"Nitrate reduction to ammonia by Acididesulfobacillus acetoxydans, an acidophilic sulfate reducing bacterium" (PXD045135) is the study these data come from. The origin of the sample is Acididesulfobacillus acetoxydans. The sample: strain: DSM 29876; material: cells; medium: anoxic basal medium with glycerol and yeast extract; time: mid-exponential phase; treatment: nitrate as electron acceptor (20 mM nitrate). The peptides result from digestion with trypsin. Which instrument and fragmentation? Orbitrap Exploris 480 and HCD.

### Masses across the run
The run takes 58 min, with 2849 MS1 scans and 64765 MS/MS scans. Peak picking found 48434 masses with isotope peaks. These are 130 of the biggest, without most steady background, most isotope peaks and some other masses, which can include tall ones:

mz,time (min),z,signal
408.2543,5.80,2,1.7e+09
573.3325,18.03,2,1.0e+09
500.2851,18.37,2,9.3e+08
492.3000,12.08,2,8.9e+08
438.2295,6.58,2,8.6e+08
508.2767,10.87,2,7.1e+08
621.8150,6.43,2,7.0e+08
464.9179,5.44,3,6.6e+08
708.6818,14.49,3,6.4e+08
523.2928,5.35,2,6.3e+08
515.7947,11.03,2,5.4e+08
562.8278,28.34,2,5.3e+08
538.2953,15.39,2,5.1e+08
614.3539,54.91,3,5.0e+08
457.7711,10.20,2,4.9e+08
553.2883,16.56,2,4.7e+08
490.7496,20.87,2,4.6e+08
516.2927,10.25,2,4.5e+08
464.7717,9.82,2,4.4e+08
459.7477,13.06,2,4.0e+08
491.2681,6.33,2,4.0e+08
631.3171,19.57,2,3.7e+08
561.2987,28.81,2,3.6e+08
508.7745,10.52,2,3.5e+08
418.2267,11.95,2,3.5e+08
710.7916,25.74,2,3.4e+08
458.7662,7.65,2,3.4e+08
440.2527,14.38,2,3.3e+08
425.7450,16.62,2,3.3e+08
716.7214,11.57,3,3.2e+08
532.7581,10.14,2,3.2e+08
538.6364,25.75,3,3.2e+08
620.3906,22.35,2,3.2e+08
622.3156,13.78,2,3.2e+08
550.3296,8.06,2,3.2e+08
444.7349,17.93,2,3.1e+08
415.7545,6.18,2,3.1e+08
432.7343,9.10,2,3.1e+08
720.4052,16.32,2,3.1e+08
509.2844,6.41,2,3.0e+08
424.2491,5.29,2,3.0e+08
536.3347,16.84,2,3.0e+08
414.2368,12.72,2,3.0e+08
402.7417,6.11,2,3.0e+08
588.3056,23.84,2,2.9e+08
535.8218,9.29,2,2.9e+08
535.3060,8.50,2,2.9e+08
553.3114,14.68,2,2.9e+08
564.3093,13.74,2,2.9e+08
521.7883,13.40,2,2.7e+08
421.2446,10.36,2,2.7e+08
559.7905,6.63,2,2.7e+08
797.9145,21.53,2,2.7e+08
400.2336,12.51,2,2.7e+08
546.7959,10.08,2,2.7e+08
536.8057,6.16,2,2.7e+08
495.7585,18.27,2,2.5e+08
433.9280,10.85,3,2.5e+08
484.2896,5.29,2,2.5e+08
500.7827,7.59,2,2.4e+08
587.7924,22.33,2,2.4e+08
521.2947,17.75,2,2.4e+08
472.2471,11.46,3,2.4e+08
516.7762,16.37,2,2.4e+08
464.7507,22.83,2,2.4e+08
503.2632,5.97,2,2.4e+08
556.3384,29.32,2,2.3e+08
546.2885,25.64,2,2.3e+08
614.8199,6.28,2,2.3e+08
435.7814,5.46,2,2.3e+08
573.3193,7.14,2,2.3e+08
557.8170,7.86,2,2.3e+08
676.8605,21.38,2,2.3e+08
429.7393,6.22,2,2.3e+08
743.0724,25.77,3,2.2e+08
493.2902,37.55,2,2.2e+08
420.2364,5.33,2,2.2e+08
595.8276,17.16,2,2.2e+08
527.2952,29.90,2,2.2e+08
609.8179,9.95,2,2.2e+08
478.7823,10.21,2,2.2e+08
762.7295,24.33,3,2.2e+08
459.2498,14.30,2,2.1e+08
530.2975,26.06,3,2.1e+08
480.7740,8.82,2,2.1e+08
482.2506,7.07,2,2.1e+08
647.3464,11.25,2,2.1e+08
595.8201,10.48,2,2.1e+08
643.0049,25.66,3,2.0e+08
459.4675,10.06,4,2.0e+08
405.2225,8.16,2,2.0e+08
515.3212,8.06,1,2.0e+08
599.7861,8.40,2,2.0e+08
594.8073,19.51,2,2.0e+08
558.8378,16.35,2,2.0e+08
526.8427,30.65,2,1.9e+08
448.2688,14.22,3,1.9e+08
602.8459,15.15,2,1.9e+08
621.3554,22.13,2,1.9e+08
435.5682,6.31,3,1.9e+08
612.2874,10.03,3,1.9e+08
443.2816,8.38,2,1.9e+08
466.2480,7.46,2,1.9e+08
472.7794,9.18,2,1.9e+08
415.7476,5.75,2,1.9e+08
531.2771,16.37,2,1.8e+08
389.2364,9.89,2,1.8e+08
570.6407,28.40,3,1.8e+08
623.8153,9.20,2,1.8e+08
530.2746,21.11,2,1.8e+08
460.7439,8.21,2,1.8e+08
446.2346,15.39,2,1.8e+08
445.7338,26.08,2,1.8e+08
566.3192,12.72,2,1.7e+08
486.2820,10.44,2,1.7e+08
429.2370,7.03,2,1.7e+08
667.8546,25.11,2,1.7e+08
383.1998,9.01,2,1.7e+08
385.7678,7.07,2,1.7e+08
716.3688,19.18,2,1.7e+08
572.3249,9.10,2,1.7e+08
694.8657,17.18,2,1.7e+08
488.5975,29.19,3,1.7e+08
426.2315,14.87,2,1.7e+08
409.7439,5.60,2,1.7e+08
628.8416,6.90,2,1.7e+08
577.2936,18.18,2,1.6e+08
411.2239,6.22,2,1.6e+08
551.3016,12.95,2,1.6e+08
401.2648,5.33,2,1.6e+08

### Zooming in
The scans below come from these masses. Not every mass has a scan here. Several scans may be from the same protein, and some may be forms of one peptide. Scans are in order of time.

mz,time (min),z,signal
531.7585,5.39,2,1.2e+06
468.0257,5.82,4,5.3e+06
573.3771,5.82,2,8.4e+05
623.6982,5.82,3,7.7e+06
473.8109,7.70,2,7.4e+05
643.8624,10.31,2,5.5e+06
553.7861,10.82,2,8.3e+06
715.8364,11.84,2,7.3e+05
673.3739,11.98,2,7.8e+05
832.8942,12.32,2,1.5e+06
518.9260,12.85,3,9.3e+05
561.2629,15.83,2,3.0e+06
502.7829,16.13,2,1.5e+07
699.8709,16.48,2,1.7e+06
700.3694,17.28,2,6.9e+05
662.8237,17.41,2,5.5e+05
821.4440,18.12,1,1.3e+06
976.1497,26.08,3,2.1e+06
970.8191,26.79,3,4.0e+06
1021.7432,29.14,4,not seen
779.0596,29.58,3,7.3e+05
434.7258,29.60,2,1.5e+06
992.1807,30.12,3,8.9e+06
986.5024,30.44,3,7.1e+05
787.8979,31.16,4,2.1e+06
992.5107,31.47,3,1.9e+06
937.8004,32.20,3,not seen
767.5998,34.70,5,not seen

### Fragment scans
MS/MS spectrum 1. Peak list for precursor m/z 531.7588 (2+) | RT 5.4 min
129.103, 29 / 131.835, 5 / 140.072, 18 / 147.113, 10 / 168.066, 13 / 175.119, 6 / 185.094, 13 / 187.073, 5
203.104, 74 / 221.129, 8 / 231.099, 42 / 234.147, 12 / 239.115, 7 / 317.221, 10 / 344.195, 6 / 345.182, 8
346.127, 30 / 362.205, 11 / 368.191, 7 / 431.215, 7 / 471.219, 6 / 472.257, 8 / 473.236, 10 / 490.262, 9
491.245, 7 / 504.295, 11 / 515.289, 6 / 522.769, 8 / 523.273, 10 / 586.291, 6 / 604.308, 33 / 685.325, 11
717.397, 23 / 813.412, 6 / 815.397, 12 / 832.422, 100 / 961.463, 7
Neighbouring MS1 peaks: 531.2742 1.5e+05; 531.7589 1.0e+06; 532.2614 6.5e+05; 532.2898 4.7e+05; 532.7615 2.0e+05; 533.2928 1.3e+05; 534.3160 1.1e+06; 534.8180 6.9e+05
Fragment annotation:
147.11: y1 +K
234.15: y2 +S
362.21: y3 +Q
490.26: y4 +Q
604.31: y5 +N
717.40: y6 +L
832.42: y7 +D
961.46: y8 +E
231.10: b2 +TE
346.13: b3 +D
129.10: y1-18
344.20: y3-18
345.18: y3-17
472.26: y4-18
473.24: y4-17
586.29: y5-18
815.40: y7-17
203.10: a2
471.22: DLNQ internal
Match: TEDLNQQSK
P(correct): 99%

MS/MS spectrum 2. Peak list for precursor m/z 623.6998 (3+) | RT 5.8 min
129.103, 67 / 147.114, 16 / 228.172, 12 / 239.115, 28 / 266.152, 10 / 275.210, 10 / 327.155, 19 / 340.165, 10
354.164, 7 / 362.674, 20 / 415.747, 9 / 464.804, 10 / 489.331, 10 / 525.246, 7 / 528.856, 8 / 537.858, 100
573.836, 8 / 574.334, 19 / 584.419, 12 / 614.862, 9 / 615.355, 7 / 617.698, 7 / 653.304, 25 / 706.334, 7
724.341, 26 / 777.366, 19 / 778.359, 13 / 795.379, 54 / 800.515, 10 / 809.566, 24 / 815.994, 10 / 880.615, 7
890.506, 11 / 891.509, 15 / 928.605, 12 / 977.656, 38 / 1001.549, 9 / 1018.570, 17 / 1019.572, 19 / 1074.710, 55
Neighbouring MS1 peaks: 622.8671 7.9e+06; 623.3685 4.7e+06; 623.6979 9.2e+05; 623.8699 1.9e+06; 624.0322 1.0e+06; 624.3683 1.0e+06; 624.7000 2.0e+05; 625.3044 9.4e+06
Fragment annotation:
147.11: y1 +K
275.21: y2 +K
584.42: y5 +PIV
809.57: y7 +PK
977.66: y9 +PA
489.33: y9^2+
1074.71: y10 +P
537.86: y10^2+
815.99: y16^2+
239.12: b2 +TH
340.17: b3 +T
525.25: b5 +AN
653.30: b6 +Q
327.16: b6^2+
724.34: b7 +A
362.67: b7^2+
795.38: b8 +A
129.10: y1-18
706.33: b7-18
354.16: b7-17^2+
777.37: b8-18
778.36: b8-17
617.70: precursor-18^3+
228.17: VK internal
266.15: APP internal
Match: THTANQAAPPAPKPIVKK
P(correct): 99%

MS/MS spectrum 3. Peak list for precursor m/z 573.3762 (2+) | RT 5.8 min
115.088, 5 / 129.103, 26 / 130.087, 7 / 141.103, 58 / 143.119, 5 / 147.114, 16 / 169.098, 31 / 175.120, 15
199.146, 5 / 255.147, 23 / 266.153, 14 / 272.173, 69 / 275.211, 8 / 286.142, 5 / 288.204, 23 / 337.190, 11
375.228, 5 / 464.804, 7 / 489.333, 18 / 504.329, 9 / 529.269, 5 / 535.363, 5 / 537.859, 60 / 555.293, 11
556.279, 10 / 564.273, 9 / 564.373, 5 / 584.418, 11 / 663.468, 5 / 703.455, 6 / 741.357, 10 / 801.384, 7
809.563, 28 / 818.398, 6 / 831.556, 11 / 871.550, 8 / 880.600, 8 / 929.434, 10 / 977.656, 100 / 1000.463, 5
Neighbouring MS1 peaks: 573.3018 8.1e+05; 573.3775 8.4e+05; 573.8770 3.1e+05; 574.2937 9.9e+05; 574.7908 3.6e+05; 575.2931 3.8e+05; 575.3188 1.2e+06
Relative to scan 2, the neutral mass is about 723.34 Da lighter. The two peak together, so the shorter may have broken off the longer in the ion source. Recurring here: scan 2's y1, y2, y5, y7, y9, y9^2+ and y10^2+.
Fragment annotation:
147.11: y1 +K
275.21: y2 +K
584.42: y5 +PIV
809.56: y7 +PK
880.60: y8 +A
977.66: y9 +P
489.33: y9^2+
537.86: y10^2+ +P
169.10: b2 +AP
266.15: b3 +P
337.19: b4 +A
871.55: b9
129.10: y1-18
130.09: y1-17
141.10: a2
564.37: precursor-18^2+
535.36: PKPIV internal
Match: APPAPKPIVKK
P(correct): 99%

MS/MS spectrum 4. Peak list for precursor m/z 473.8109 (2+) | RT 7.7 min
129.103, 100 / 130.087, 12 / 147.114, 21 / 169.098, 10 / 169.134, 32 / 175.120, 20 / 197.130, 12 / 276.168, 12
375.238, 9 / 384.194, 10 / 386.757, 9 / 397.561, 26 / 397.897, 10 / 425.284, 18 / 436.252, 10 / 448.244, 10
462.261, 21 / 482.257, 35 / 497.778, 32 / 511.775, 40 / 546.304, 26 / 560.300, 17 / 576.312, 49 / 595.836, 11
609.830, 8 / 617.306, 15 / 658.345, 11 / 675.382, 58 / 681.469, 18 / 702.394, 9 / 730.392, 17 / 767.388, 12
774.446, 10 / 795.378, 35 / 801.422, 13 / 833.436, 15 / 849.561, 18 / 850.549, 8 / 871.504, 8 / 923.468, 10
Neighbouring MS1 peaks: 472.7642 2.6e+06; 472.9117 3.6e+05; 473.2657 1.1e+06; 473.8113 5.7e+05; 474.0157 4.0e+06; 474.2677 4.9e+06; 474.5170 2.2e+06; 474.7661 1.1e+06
Fragment annotation:
147.11: y1 +K
681.47: y6
849.56: y8 +PA
425.28: y8^2+
129.10: y1-18
130.09: y1-17
Match: PPAPKPIVK
P(correct): 50%
Lower-ranked matches: other (50%)

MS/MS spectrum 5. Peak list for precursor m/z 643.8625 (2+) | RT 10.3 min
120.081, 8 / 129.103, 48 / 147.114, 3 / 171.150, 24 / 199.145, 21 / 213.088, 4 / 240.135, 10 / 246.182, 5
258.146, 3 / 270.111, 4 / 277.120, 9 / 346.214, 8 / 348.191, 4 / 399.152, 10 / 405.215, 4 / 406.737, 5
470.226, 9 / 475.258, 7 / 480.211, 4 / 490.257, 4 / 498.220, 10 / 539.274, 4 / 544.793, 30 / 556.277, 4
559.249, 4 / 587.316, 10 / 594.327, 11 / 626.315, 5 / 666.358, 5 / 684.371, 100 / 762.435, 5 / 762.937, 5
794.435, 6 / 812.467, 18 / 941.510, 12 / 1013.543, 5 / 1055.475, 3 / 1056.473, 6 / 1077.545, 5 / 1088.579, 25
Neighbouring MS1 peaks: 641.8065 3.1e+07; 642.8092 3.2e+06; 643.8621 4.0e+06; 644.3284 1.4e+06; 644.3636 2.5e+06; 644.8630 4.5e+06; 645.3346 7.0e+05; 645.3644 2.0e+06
Fragment annotation:
147.11: y1 +K
348.19: y4 +GSG
587.32: y7 +PAA
684.37: y8 +P
812.47: y9 +K
406.74: y9^2+
941.51: y10 +E
1088.58: y11 +F
544.79: y11^2+
594.33: y12^2+ +V
199.15: b2 +VV
346.21: b3 +F
475.26: b4 +E
129.10: y1-18
666.36: y8-18
171.15: a2
240.14: PAA internal
258.15: EK internal
277.12: FE internal
405.22: FEK internal
120.08: imm F
Match: VVFEKPPAAGSGK
P(correct): 99%

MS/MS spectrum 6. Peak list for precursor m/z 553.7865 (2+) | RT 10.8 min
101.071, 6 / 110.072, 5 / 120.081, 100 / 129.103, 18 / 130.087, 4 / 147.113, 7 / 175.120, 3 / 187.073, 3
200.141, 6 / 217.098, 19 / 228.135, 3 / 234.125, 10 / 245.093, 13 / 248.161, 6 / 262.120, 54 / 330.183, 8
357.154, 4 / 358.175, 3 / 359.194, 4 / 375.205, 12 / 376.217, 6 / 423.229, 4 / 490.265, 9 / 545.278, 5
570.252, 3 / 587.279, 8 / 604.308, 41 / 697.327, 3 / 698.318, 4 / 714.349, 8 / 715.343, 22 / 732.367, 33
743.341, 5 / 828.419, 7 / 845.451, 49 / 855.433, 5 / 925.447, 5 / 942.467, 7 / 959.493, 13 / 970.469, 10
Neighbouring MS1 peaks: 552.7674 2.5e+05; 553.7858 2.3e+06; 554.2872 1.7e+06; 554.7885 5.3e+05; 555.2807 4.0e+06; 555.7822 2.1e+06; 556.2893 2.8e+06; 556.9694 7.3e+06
Fragment annotation:
147.11: y1 +K
248.16: y2 +T
376.22: y3 +Q
490.27: y4 +N
604.31: y5 +N
732.37: y6 +Q
845.45: y7 +L
423.23: y7^2+
959.49: y8 +N
262.12: b2 +FN
375.21: b3 +L
129.10: y1-18
130.09: y1-17
359.19: y3-17
587.28: y5-17
715.34: y6-17
828.42: y7-17
942.47: y8-17
245.09: b2-17
358.18: b3-17
234.13: a2
545.28: precursor-17^2+
200.14: NL-28 internal
228.14: NL internal
357.15: QNN internal
101.07: imm Q
120.08: imm F
Match: FNLQNNQTK
P(correct): 99%

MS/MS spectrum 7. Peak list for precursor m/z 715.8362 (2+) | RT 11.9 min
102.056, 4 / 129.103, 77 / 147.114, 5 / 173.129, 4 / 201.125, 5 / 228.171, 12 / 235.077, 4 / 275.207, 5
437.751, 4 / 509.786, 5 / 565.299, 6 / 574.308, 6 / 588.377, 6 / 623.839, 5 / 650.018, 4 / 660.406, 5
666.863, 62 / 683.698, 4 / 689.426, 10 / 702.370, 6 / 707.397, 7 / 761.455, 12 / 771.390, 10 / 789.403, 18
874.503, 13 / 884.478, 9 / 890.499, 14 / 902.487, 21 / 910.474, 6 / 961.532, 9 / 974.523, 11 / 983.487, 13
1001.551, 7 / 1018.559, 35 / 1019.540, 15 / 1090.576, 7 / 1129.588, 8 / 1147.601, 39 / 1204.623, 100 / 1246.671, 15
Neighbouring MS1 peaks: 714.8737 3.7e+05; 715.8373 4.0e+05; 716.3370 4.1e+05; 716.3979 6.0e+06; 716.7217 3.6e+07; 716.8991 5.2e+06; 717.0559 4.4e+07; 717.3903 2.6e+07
Fragment annotation:
147.11: y1 +K
983.49: y9
235.08: b2 +M[Oxidation]S
129.10: y1-18
Match: M[Oxidation]SNVSNQLSSGYK
P(correct): 90%
Likely interfering peptide: VTKEETTIVEGSGQTAEIKK (3+), giving b2 201.13, y2 275.21, b7 789.40, y8 874.50, b8 902.49, y9 961.53, b9 1001.55, y10 1018.56, y11 1147.60, y12 1246.67

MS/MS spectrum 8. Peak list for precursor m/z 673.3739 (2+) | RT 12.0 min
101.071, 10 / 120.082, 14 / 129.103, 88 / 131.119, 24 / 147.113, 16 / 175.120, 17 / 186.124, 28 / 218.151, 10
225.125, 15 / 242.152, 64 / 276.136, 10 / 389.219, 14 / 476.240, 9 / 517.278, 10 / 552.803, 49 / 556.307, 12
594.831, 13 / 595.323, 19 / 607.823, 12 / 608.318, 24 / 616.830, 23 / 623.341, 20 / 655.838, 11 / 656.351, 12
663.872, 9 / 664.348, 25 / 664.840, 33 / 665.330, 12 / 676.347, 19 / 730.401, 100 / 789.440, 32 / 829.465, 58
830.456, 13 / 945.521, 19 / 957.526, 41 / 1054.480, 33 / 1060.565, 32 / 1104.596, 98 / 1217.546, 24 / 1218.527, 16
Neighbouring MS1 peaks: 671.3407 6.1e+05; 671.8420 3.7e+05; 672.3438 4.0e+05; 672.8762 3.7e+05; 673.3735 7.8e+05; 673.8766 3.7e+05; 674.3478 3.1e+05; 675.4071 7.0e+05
Fragment annotation:
175.12: y1 +R
730.40: y7
829.47: y8 +V
957.53: y9 +Q
1104.60: y10 +F
552.80: y10^2+
616.83: y11^2+ +Q
242.15: b2 +IQ
389.22: b3 +F
517.28: b4 +Q
608.32: y11-17^2+
225.13: b2-17
656.35: b6-17
186.12: KG internal
276.14: QF internal
101.07: imm Q
120.08: imm F
Match: IQFQVGANKGQR
P(correct): 99%

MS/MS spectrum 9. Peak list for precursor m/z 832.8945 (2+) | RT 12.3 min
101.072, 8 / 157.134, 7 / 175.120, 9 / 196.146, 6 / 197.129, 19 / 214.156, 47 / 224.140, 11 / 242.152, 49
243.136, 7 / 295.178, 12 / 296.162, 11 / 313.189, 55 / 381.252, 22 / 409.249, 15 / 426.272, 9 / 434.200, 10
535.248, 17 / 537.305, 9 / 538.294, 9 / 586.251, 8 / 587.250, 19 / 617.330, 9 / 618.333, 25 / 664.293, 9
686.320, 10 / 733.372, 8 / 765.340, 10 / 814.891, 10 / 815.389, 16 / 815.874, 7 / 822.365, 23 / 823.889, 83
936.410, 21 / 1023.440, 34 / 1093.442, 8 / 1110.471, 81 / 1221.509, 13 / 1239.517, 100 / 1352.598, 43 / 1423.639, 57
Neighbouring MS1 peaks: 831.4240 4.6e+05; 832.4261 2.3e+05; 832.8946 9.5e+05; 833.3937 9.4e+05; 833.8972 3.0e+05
Fragment annotation:
175.12: y1 +R
434.20: y4 +GSD
535.25: y5 +T
664.29: y6 +E
765.34: y7 +T
822.37: y8 +G
936.41: y9 +N
1023.44: y10 +S
1110.47: y11 +S
1239.52: y12 +E
1352.60: y13 +I
1423.64: y14 +A
242.15: b2 +QL
313.19: b3 +A
426.27: b4 +I
1093.44: y11-17
1221.51: y12-18
224.14: b2-18
295.18: b3-18
296.16: b3-17
409.25: b4-17
537.31: b5-18
538.29: b5-17
101.07: a1
214.16: a2
823.89: precursor-18^2+
243.14: IE internal
Match: QLAIESSNGTETGSDR
P(correct): 99%

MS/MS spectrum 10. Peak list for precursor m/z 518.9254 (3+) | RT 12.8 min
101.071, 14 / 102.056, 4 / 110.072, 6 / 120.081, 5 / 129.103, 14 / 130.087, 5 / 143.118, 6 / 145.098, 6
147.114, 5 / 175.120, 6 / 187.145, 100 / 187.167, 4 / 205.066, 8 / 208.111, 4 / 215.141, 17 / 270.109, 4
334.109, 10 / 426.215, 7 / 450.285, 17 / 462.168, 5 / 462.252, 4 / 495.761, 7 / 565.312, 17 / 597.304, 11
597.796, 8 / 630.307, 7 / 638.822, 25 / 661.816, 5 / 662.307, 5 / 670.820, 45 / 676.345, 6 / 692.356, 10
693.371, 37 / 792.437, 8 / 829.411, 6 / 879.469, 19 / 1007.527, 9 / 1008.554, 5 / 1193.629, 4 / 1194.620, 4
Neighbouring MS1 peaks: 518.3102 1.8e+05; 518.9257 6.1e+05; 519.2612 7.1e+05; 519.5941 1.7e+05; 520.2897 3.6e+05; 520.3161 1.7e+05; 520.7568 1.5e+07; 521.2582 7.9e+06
Fragment annotation:
147.11: y1 +K
450.29: y3 +FR
565.31: y4 +D
693.37: y5 +Q
792.44: y6 +V
879.47: y7 +S
1007.53: y8 +Q
597.30: y10^2+ +GE
670.82: y11^2+ +M[Oxidation]
215.14: b2 +TI
129.10: y1-18
130.09: y1-17
676.35: y5-17
495.76: y8-17^2+
638.82: y11-64^2+
661.82: y11-18^2+
662.31: y11-17^2+
187.15: a2
205.07: M[Oxidation]G internal
334.11: M[Oxidation]GE internal
462.17: M[Oxidation]GEQ internal
101.07: imm Q
102.06: imm E
120.08: imm F
Match: TIM[Oxidation]GEQSVQDFRK
P(correct): 99%

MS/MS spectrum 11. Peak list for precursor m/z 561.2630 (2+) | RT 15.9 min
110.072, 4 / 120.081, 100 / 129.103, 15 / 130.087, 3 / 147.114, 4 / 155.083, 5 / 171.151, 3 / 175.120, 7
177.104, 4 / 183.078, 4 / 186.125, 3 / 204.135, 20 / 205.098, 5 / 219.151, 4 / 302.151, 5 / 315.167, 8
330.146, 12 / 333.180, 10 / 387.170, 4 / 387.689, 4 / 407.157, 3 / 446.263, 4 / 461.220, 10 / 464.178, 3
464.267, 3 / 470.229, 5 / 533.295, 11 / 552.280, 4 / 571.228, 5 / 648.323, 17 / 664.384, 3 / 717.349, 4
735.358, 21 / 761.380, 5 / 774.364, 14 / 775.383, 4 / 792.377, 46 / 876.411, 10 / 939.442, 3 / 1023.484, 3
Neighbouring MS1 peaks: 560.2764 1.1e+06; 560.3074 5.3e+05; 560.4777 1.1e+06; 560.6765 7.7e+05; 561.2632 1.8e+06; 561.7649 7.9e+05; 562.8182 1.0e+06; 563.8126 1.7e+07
Fragment annotation:
147.11: y1 +K
446.26: y4 +AID
761.38: y7 +EGE
129.10: y1-18
130.09: y1-17
205.10: a2
Match: TMQEGEAIDK
P(correct): 90%

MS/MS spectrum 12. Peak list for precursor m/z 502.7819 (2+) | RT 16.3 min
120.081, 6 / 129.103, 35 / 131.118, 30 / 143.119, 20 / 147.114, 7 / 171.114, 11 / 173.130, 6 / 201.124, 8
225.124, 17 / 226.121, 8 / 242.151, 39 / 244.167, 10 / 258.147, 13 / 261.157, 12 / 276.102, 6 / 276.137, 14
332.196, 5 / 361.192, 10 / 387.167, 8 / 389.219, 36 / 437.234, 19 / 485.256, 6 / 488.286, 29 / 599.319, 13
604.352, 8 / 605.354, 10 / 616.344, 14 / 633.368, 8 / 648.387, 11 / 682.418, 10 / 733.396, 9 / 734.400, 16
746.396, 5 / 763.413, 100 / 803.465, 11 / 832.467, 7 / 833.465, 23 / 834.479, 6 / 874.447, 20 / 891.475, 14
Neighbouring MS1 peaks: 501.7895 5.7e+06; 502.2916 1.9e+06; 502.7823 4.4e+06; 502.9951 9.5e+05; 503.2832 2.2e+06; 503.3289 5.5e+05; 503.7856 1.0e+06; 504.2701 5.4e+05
Compared with scan 8, the neutral mass is about 341.18 Da lighter. Recurring here: scan 8's b2 and b3. Shifted by that mass: that scan's y8 to 488.29 (y5 here), y10 to 763.41 (y7 here).
Fragment annotation:
147.11: y1 +K
261.16: y2 +N
332.20: y3 +A
488.29: y5 +VG
763.41: y7 +FQ
891.48: y8 +Q
242.15: b2 +IQ
389.22: b3 +F
616.34: b5 +QV
129.10: y1-18
874.45: y8-17
225.12: b2-17
599.32: b5-17
276.14: QF internal
120.08: imm F
Match: IQFQVGANK
P(correct): 99%

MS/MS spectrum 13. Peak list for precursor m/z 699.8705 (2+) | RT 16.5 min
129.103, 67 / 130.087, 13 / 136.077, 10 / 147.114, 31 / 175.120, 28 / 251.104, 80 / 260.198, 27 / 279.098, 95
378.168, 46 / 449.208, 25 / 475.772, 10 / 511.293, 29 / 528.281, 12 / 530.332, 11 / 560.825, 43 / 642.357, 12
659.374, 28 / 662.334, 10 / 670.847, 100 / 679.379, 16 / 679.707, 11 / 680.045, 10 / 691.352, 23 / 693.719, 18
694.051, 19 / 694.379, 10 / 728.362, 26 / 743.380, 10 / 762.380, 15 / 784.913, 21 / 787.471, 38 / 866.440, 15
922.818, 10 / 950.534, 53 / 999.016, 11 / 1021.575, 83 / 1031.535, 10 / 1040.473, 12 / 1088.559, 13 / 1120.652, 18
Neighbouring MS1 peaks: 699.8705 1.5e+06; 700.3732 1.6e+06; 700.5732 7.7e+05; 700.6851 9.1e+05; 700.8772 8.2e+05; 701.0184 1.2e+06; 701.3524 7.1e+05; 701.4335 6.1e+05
Fragment annotation:
147.11: y1 +K
260.20: y2 +L
530.33: y5 +NGV
659.37: y6 +E
787.47: y7 +K
950.53: y8 +Y
475.77: y8^2+
1021.58: y9 +A
511.29: y9^2+
1120.65: y10 +V
560.83: y10^2+
642.36: y11^2+ +Y
279.10: b2 +DY
378.17: b3 +V
449.21: b4 +A
1040.47: b9
129.10: y1-18
130.09: y1-17
251.10: a2
691.35: precursor-17^2+
136.08: imm Y
Match: DYVAYKENGVLK
P(correct): 99%

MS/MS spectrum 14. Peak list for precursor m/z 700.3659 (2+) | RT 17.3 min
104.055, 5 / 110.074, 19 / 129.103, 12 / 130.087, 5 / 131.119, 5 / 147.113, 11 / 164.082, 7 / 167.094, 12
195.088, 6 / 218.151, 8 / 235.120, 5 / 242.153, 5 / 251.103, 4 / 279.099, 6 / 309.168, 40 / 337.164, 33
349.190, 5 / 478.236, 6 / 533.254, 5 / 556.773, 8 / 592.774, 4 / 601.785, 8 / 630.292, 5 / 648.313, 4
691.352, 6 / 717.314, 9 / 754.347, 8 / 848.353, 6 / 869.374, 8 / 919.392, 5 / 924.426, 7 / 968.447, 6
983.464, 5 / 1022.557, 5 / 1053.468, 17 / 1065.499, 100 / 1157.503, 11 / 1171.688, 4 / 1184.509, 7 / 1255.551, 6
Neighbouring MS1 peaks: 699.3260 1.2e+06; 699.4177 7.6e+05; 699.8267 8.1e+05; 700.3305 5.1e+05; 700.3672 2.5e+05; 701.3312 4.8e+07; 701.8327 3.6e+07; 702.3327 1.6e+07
Fragment annotation:
147.11: y1 +K
1022.56: y9
279.10: b2 +DY
129.10: y1-18
130.09: y1-17
251.10: a2
691.35: precursor-18^2+
Match: DYVAYKEN[Deamidated]GVLK
P(correct): 35%
Lower-ranked matches: other (65%)

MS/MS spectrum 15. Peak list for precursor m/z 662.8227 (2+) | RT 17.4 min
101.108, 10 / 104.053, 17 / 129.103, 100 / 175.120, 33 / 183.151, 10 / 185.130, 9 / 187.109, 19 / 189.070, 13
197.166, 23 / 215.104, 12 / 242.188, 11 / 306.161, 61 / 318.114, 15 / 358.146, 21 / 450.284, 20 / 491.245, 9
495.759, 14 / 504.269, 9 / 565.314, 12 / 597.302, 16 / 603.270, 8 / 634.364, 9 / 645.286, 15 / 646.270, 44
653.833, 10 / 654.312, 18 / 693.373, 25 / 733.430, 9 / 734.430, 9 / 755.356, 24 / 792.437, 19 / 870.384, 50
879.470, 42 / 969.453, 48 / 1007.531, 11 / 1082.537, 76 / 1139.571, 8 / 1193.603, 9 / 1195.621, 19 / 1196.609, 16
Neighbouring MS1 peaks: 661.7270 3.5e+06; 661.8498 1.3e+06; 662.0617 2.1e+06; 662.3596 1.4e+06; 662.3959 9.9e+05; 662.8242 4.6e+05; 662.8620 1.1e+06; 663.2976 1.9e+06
Compared with scan 10, the neutral mass is about 230.12 Da lighter. Shared peaks include scan 10's y3, y4, y5, y6, y7, y8 and y10^2+.
Fragment annotation:
450.28: y3 +FRK
565.31: y4 +D
693.37: y5 +Q
792.44: y6 +V
879.47: y7 +S
1007.53: y8 +Q
504.27: y8^2+
1193.60: y10 +GE
597.30: y10^2+
189.07: b2 +MG
318.11: b3 +E
129.10: y1-18
495.76: y8-17^2+
654.31: precursor-17^2+
101.11: imm K
104.05: imm M
Match: MGEQSVQDFRK
P(correct): 99%

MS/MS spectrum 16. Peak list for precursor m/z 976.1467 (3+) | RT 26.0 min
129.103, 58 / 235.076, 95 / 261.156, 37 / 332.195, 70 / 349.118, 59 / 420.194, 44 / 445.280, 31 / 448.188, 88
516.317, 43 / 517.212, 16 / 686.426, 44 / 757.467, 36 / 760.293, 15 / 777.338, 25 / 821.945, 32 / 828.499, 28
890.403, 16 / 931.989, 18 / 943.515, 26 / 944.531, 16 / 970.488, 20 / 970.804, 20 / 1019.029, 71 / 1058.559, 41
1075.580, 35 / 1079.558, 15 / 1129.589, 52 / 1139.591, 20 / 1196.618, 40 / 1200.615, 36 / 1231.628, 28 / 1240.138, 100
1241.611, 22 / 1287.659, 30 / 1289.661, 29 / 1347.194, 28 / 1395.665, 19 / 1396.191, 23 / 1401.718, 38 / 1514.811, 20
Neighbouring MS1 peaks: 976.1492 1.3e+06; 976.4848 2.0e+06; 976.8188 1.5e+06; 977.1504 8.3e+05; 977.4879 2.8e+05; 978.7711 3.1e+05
Fragment annotation:
261.16: y2 +NK
332.20: y3 +A
445.28: y4 +I
516.32: y5 +A
686.43: y7 +GL
757.47: y8 +A
828.50: y9 +A
943.52: y10 +D
1058.56: y11 +D
1129.59: y12 +A
1200.62: y13 +A
1287.66: y14 +S
1401.72: y15 +N
1514.81: y16 +I
821.95: y17^2+ +K
931.99: y19^2+ +GY
1019.03: y21^2+ +SS
1139.59: y23^2+ +QL
1196.62: y24^2+ +N
1240.14: y25^2+ +S
1289.66: y26^2+ +V
235.08: b2 +M[Oxidation]S
349.12: b3 +N
448.19: b4 +V
890.40: b8
129.10: y1-18
1231.63: y25-17^2+
517.21: b5-18
760.29: b7-17
420.19: a4
970.49: precursor-17^3+
Match: M[Oxidation]SNVSNQLSSGYKINSAADDAAGLAIANK
P(correct): 99%

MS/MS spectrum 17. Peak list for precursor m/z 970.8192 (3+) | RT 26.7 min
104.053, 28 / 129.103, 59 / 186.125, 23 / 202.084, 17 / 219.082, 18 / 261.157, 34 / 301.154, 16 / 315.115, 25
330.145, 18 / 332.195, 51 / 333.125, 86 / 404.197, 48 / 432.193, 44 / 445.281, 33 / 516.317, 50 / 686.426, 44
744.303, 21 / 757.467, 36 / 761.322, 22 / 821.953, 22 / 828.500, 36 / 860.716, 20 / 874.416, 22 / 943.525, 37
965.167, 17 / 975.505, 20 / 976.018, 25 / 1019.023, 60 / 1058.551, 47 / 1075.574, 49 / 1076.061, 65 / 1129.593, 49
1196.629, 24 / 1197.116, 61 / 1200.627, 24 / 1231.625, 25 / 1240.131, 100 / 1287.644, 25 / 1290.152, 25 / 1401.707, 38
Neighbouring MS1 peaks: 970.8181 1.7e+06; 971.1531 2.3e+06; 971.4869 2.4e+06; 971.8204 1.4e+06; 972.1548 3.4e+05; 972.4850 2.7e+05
Relative to scan 16, this peptide measures about 15.98 Da lighter. The peaks in common include scan 16's y11, y12, y13, y15, y17^2+, y21^2+, y24^2+ and y25^2+. Moved by the same mass: that scan's b8 to 874.42.
Fragment annotation:
261.16: y2 +NK
332.20: y3 +A
445.28: y4 +I
516.32: y5 +A
686.43: y7 +GL
757.47: y8 +A
828.50: y9 +A
943.53: y10 +D
1058.55: y11 +D
1129.59: y12 +A
1200.63: y13 +A
1401.71: y15 +NS
821.95: y17^2+ +KI
975.51: y20^2+ +SGY
1019.02: y21^2+ +S
1075.57: y22^2+ +L
1196.63: y24^2+ +NQ
1240.13: y25^2+ +S
219.08: b2 +MS
333.13: b3 +N
432.19: b4 +V
761.32: b7 +SNQ
874.42: b8 +L
129.10: y1-18
1231.63: y25-17^2+
315.12: b3-18
744.30: b7-17
404.20: a4
202.08: SN internal
301.15: SNV internal
330.15: SNQ internal
104.05: imm M
Match: MSNVSNQLSSGYKINSAADDAAGLAIANK
P(correct): 99%

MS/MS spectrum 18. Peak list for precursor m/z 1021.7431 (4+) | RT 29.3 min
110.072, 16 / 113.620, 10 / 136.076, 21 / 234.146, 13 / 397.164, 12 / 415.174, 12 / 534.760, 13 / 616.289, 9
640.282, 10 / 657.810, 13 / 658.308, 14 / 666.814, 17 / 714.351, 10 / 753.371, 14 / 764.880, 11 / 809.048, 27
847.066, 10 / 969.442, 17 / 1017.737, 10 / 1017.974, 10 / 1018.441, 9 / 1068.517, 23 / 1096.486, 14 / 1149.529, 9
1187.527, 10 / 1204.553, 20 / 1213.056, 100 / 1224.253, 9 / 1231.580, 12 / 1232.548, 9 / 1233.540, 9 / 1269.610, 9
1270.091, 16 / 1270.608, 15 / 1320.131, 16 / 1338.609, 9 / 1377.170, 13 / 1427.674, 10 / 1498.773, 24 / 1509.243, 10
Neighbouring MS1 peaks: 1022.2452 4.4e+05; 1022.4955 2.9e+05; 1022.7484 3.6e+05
Fragment annotation:
234.15: y2 +SK
1213.06: y21^2+
809.05: y21^3+
1269.61: y22^2+ +L
1320.13: y23^2+ +T
415.17: b3 +HYN
640.28: b5 +PQ
753.37: b6 +L
969.44: b8 +TD
1068.52: b9 +V
534.76: b9^2+
1231.58: b10 +Y
616.29: b10^2+
666.81: b11^2+ +T
1204.55: y21-17^2+
397.16: b3-18
657.81: b11-18^2+
658.31: b11-17^2+
1427.67: b12-18
714.35: b12-18^2+
764.88: b13-18^2+
110.07: imm H
136.08: imm Y
Match: HYNPQLTDVYTLTLPESTDKTTEPDDRFNETLDSK
P(correct): 90%

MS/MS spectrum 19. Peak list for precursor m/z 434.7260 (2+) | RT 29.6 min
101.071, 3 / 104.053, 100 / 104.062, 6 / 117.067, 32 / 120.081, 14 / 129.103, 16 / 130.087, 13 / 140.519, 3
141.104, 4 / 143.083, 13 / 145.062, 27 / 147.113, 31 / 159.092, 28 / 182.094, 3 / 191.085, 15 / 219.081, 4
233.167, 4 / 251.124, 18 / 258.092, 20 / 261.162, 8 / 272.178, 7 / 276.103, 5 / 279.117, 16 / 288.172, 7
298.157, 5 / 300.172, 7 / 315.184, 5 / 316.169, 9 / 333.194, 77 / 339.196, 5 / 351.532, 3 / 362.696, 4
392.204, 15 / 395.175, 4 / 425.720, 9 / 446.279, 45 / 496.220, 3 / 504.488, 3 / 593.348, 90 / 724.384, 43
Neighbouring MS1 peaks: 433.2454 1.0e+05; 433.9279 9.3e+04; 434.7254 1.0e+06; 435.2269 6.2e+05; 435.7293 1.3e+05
Fragment annotation:
147.11: y1 +K
333.19: y2 +W
446.28: y3 +L
593.35: y4 +F
724.38: y5 +M
362.70: y5^2+
145.06: b2 +GS
276.10: b3 +M
129.10: y1-18
130.09: y1-17
315.18: y2-18
316.17: y2-17
258.09: b3-18
117.07: a2
425.72: precursor-18^2+
191.09: SM-28 internal
219.08: SM internal
233.17: FL-28 internal
251.12: MF-28 internal
261.16: FL internal
272.18: LW-28 internal
279.12: MF internal
300.17: LW internal
392.20: MFL internal
104.05: imm M
120.08: imm F
159.09: imm W
Match: GSMFLWK
P(correct): 99%

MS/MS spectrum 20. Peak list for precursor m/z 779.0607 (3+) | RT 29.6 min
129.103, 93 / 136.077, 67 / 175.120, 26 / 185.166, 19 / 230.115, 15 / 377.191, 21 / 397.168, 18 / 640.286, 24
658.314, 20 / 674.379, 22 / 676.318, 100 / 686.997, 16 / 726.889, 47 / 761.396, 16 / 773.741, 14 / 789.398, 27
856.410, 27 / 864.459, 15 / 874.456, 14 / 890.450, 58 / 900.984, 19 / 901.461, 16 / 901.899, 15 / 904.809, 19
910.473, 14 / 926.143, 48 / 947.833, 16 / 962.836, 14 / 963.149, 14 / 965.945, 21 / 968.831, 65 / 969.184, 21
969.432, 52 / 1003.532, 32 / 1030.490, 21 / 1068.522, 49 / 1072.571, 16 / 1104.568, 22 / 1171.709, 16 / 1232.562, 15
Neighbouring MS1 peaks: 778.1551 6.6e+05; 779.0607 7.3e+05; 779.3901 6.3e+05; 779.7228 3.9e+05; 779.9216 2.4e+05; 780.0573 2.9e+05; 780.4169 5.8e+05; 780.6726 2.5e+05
Relative to scan 18, the neutral mass is about 1748.78 Da lighter. Recurring here: that scan's b5, b8 and b9.
Fragment annotation:
676.32: y6
789.40: y7 +L
890.45: y8 +T
1003.53: y9 +L
1104.57: y10 +T
640.29: b5
377.19: b6^2+ +L
969.43: b8 +TD
1068.52: b9 +V
129.10: y1-18
658.31: y6-18
397.17: b3-18
136.08: imm Y
Match: HYNPQLTDVYTLTLPESTDK
P(correct): 90%

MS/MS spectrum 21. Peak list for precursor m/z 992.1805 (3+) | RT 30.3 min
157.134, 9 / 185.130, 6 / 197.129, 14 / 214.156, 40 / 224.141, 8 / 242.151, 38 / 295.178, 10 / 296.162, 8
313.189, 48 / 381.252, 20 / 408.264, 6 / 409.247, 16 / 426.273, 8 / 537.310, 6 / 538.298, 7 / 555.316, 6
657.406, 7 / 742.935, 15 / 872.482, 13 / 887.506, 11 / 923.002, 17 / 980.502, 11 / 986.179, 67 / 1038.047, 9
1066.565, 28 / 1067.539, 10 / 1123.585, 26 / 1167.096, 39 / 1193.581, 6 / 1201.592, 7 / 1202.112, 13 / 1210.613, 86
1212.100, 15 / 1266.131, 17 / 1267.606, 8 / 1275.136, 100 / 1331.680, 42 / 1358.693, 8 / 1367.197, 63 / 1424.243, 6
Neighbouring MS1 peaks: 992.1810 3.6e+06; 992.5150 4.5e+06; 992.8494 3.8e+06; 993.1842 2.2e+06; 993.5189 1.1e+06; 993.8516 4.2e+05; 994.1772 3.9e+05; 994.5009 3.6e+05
Compared with scan 9, this peptide measures about 1309.75 Da heavier. Recurring here: that scan's b2, b3 and b4.
Fragment annotation:
657.41: y5
887.51: y7 +TE
742.94: y12^2+
872.48: y15^2+ +GSD
923.00: y16^2+ +T
1038.05: y18^2+ +TE
1066.57: y19^2+ +G
1123.59: y20^2+ +N
1167.10: y21^2+ +S
1210.61: y22^2+ +S
1275.14: y23^2+ +E
1331.68: y24^2+ +I
1367.20: y25^2+ +A
242.15: b2 +QL
313.19: b3 +A
426.27: b4 +I
555.32: b5 +E
1201.59: y22-18^2+
1202.11: y22-17^2+
1266.13: y23-18^2+
1358.69: y25-17^2+
224.14: b2-18
295.18: b3-18
296.16: b3-17
408.26: b4-18
409.25: b4-17
537.31: b5-18
538.30: b5-17
214.16: a2
986.18: precursor-18^3+
157.13: LA-28 internal
185.13: LA internal
Match: QLAIESSNGTETGSDRTQIVTELQQLR
P(correct): 99%

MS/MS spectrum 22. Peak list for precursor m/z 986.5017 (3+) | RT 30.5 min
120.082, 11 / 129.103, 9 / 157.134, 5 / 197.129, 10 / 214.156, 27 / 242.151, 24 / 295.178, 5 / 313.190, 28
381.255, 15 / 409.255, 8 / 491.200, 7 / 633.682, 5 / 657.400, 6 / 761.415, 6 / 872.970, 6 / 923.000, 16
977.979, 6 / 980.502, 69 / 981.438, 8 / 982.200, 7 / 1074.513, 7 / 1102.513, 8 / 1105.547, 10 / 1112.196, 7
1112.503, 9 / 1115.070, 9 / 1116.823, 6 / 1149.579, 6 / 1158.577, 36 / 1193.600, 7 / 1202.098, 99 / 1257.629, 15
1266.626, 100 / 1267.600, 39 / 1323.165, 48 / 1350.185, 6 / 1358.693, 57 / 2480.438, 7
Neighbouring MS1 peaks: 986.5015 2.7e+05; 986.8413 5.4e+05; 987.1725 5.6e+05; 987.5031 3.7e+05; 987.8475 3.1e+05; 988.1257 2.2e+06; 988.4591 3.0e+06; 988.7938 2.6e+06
Fragment annotation:
657.40: y5
923.00: y16^2+
1115.07: y20^2+
1158.58: y21^2+ +S
1202.10: y22^2+ +S
1266.63: y23^2+ +E
1323.17: y24^2+ +I
1358.69: y25^2+ +A
242.15: b2 +QL
313.19: b3 +A
1149.58: y21-18^2+
1193.60: y22-17^2+
1257.63: y23-18^2+
1350.19: y25-17^2+
295.18: b3-18
214.16: a2
980.50: precursor-18^3+
Match: QLAIESSN[Ammonia-loss]GTETGSDRTQIVTELQQLR
P(correct): 35%
Lower-ranked matches: other (65%)

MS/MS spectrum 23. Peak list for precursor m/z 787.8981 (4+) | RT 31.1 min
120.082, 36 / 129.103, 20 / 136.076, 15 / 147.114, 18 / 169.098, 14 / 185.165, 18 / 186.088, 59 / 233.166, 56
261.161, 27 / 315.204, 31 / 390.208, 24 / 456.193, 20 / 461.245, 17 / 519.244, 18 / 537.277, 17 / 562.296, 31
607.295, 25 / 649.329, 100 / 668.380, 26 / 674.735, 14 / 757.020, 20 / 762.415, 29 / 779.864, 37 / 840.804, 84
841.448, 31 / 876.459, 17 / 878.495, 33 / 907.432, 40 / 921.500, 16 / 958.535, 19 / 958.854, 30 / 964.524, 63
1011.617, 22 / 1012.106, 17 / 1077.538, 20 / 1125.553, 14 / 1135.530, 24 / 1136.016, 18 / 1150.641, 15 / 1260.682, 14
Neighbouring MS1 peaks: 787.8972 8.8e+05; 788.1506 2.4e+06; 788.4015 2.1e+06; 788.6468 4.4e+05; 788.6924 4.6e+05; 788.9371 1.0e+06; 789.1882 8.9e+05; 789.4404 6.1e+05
Fragment annotation:
390.21: y3 +QSR
461.25: y4 +A
562.30: y5 +T
649.33: y6 +S
762.42: y7 +L
876.46: y8 +N
1077.54: y10 +SN
186.09: b2 +AN
120.08: imm F
Match: ANVGAVEDRLNFAVTNLGTESNNLSTAQSR
P(correct): 90%

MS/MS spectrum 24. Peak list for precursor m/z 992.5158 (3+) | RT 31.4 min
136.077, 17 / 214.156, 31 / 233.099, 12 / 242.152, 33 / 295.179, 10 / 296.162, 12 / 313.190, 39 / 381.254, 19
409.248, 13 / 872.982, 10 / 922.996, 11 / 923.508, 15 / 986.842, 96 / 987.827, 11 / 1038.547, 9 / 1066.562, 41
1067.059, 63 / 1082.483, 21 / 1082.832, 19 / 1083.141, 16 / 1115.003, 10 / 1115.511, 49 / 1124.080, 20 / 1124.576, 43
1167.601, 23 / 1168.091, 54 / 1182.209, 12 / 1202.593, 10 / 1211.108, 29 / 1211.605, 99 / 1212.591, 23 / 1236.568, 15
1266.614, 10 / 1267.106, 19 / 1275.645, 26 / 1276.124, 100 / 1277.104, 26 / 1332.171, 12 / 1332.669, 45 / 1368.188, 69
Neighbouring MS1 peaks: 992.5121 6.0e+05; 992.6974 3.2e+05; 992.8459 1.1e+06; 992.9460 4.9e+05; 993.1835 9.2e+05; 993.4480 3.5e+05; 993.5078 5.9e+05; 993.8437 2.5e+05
Fragment annotation:
872.98: y15^2+
923.51: y16^2+ +T
1038.55: y18^2+ +TE
1067.06: y19^2+ +G
1124.08: y20^2+ +N
1167.60: y21^2+ +S
1211.11: y22^2+ +S
1275.65: y23^2+ +E
1332.17: y24^2+ +I
242.15: b2 +QL
313.19: b3 +A
1202.59: y22-17^2+
1266.61: y23-18^2+
1267.11: y23-17^2+
295.18: b3-18
296.16: b3-17
409.25: b4-17
214.16: a2
986.84: precursor-17^3+
1124.58: y20^2+ M+1
Match: QLAIESSNGTETGSDRTQ[Deamidated]IVTELQQLR
P(correct): 20%
Lower-ranked matches: QLAIESSN[Deamidated]GTETGSDRTQIVTELQQLR (15%); QLAIESSNGTETGSDRTQIVTELQQ[Deamidated]LR (15%); QLAIESSNGTETGSDRTQIVTELQ[Deamidated]QLR (10%); other (40%)
Too few site-determining ions to place the modification firmly.

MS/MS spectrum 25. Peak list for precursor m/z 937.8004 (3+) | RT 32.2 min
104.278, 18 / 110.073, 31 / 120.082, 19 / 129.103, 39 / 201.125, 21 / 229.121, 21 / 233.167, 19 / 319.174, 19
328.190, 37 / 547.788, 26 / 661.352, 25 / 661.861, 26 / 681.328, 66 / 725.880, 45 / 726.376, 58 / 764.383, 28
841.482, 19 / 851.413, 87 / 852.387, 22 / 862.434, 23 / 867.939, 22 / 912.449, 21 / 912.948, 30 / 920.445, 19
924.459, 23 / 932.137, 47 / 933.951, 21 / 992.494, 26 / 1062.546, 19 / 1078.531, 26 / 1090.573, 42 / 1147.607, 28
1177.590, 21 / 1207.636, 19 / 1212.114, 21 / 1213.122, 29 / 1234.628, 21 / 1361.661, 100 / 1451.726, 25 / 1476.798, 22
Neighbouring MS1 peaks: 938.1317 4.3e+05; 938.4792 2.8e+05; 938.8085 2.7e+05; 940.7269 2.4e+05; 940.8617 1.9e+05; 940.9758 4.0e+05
Fragment annotation:
319.17: y3 +SGR
764.38: y7
851.41: y8 +S
1078.53: y10 +NI
1361.66: y13 +PGE
681.33: y13^2+
229.12: b2 +ID
328.19: b3 +V
547.79: b9^2+
1207.64: b10 +L
661.35: b11^2+ +N
725.88: b12^2+ +E
924.46: b16^2+
201.13: a2
932.14: precursor-17^3+
110.07: imm H
726.38: b12^2+ M+1
Match: IDVMKELQHLNEPGENISNMTVSGR
P(correct): 90%

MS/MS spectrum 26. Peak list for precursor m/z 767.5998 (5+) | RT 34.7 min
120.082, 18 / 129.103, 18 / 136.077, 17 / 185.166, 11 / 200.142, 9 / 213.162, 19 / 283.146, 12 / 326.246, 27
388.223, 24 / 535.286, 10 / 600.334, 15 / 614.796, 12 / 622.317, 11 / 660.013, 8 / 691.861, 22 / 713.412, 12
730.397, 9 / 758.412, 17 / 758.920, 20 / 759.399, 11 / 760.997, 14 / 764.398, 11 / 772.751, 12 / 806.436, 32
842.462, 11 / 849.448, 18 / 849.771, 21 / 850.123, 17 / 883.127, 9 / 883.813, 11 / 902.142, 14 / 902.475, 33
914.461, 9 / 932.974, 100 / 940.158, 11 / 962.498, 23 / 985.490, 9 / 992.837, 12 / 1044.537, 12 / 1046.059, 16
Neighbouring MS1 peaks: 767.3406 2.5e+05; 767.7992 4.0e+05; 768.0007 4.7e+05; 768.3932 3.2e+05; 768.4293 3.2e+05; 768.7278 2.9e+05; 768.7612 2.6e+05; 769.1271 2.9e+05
Fragment annotation:
730.40: y12^2+
772.75: y20^3+
806.44: y21^3+ +T
849.45: y22^3+ +E
883.13: y23^3+ +T
902.14: y24^3+ +G
940.16: y25^3+ +N
600.33: b5
713.41: b6 +I
842.46: b7 +E
902.48: y24^3+ M+1
Match: MRQLAIESSNGTETGSDRTQIVTELQQLRSEISR
P(correct): 90%

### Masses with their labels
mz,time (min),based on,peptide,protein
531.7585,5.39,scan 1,TEDLNQQSK,Quinonprotein alcohol dehydrogenase-like superfamily (A0A8S0XXM2)
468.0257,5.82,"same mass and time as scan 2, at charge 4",THTANQAAPPAPKPIVKK,Quinonprotein alcohol dehydrogenase-like superfamily (A0A8S0XXM2)
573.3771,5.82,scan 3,APPAPKPIVKK,Quinonprotein alcohol dehydrogenase-like superfamily (A0A8S0XXM2)
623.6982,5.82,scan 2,THTANQAAPPAPKPIVKK,Quinonprotein alcohol dehydrogenase-like superfamily (A0A8S0XXM2)
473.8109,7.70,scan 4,PPAPKPIVK (uncertain),"Quinonprotein alcohol dehydrogenase-like superfamily (A0A8S0XXM2), if the peptide is right"
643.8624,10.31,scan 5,VVFEKPPAAGSGK,Quinonprotein alcohol dehydrogenase-like superfamily (A0A8S0XXM2)
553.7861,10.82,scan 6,FNLQNNQTK,Flagellin (A0A8S0Y4S5)
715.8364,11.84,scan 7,M[Oxidation]SNVSNQLSSGYK,Flagellin (A0A8S0Y4S5)
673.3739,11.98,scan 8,IQFQVGANKGQR,Flagellin (A0A8S0Y4S5)
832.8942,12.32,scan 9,QLAIESSNGTETGSDR,Flagellin (A0A8S0Y4S5)
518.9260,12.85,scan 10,TIM[Oxidation]GEQSVQDFRK,Arsenite methyltransferase (A0A8S0Y0Q8)
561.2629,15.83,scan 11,TMQEGEAIDK,GntR bacterial regulatory protein HTH signature (A0A8S0WMT6)
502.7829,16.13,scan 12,IQFQVGANK,Flagellin (A0A8S0Y4S5)
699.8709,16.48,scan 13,DYVAYKENGVLK,Quinonprotein alcohol dehydrogenase-like superfamily (A0A8S0XXM2)
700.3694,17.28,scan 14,DYVAYKEN[Deamidated]GVLK (only a guess),"Quinonprotein alcohol dehydrogenase-like superfamily (A0A8S0XXM2), if the peptide is right"
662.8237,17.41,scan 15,MGEQSVQDFRK,Arsenite methyltransferase (A0A8S0Y0Q8)
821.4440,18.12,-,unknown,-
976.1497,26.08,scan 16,M[Oxidation]SNVSNQLSSGYKINSAADDAAGLAIANK,Flagellin (A0A8S0Y4S5)
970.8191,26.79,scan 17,MSNVSNQLSSGYKINSAADDAAGLAIANK,Flagellin (A0A8S0Y4S5)
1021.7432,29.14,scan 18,HYNPQLTDVYTLTLPESTDKTTEPDDRFNETLDSK,Quinonprotein alcohol dehydrogenase-like superfamily (A0A8S0XXM2)
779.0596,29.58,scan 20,HYNPQLTDVYTLTLPESTDK,Quinonprotein alcohol dehydrogenase-like superfamily (A0A8S0XXM2)
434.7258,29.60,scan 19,GSMFLWK,Arsenite methyltransferase (A0A8S0Y0Q8)
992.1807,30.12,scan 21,QLAIESSNGTETGSDRTQIVTELQQLR,Flagellin (A0A8S0Y4S5)
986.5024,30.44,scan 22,QLAIESSN[Ammonia-loss]GTETGSDRTQIVTELQQLR (only a guess),"Flagellin (A0A8S0Y4S5), if the peptide is right"
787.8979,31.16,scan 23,ANVGAVEDRLNFAVTNLGTESNNLSTAQSR,Flagellin (A0A8S0Y4S5)
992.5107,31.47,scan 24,QLAIESSNGTETGSDRTQ[Deamidated]IVTELQQLR (only a guess),"Flagellin (A0A8S0Y4S5), if the peptide is right"
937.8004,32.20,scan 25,IDVMKELQHLNEPGENISNMTVSGR,Quinonprotein alcohol dehydrogenase-like superfamily (A0A8S0XXM2)
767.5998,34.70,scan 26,MRQLAIESSNGTETGSDRTQIVTELQQLRSEISR,Flagellin (A0A8S0Y4S5)

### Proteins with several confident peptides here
- Scans 1, 2, 3, 5, 13, 18, 20 and 25: 8 peptides of Quinonprotein alcohol dehydrogenase-like superfamily (DEACI_2537, A0A8S0XXM2). These scans cover residues 66-77, 86-98, 167-175, 188-240 and 275-299 of its 450 residues. Scans 4 and 14 may belong here too.
- Scans 6, 7, 8, 9, 12, 16, 17, 21, 23 and 26: 9 peptides of Flagellin (DEACI_2053, A0A8S0Y4S5). These scans cover residues 16-53, 92-125, 148-159 and 214-243 of its 285 residues. Scans 22 and 24 may belong here too.
- Scans 10, 15 and 19: 3 peptides of Arsenite methyltransferase (DEACI_2790, A0A8S0Y0Q8). These scans cover residues 110-116 and 167-179 of its 209 residues.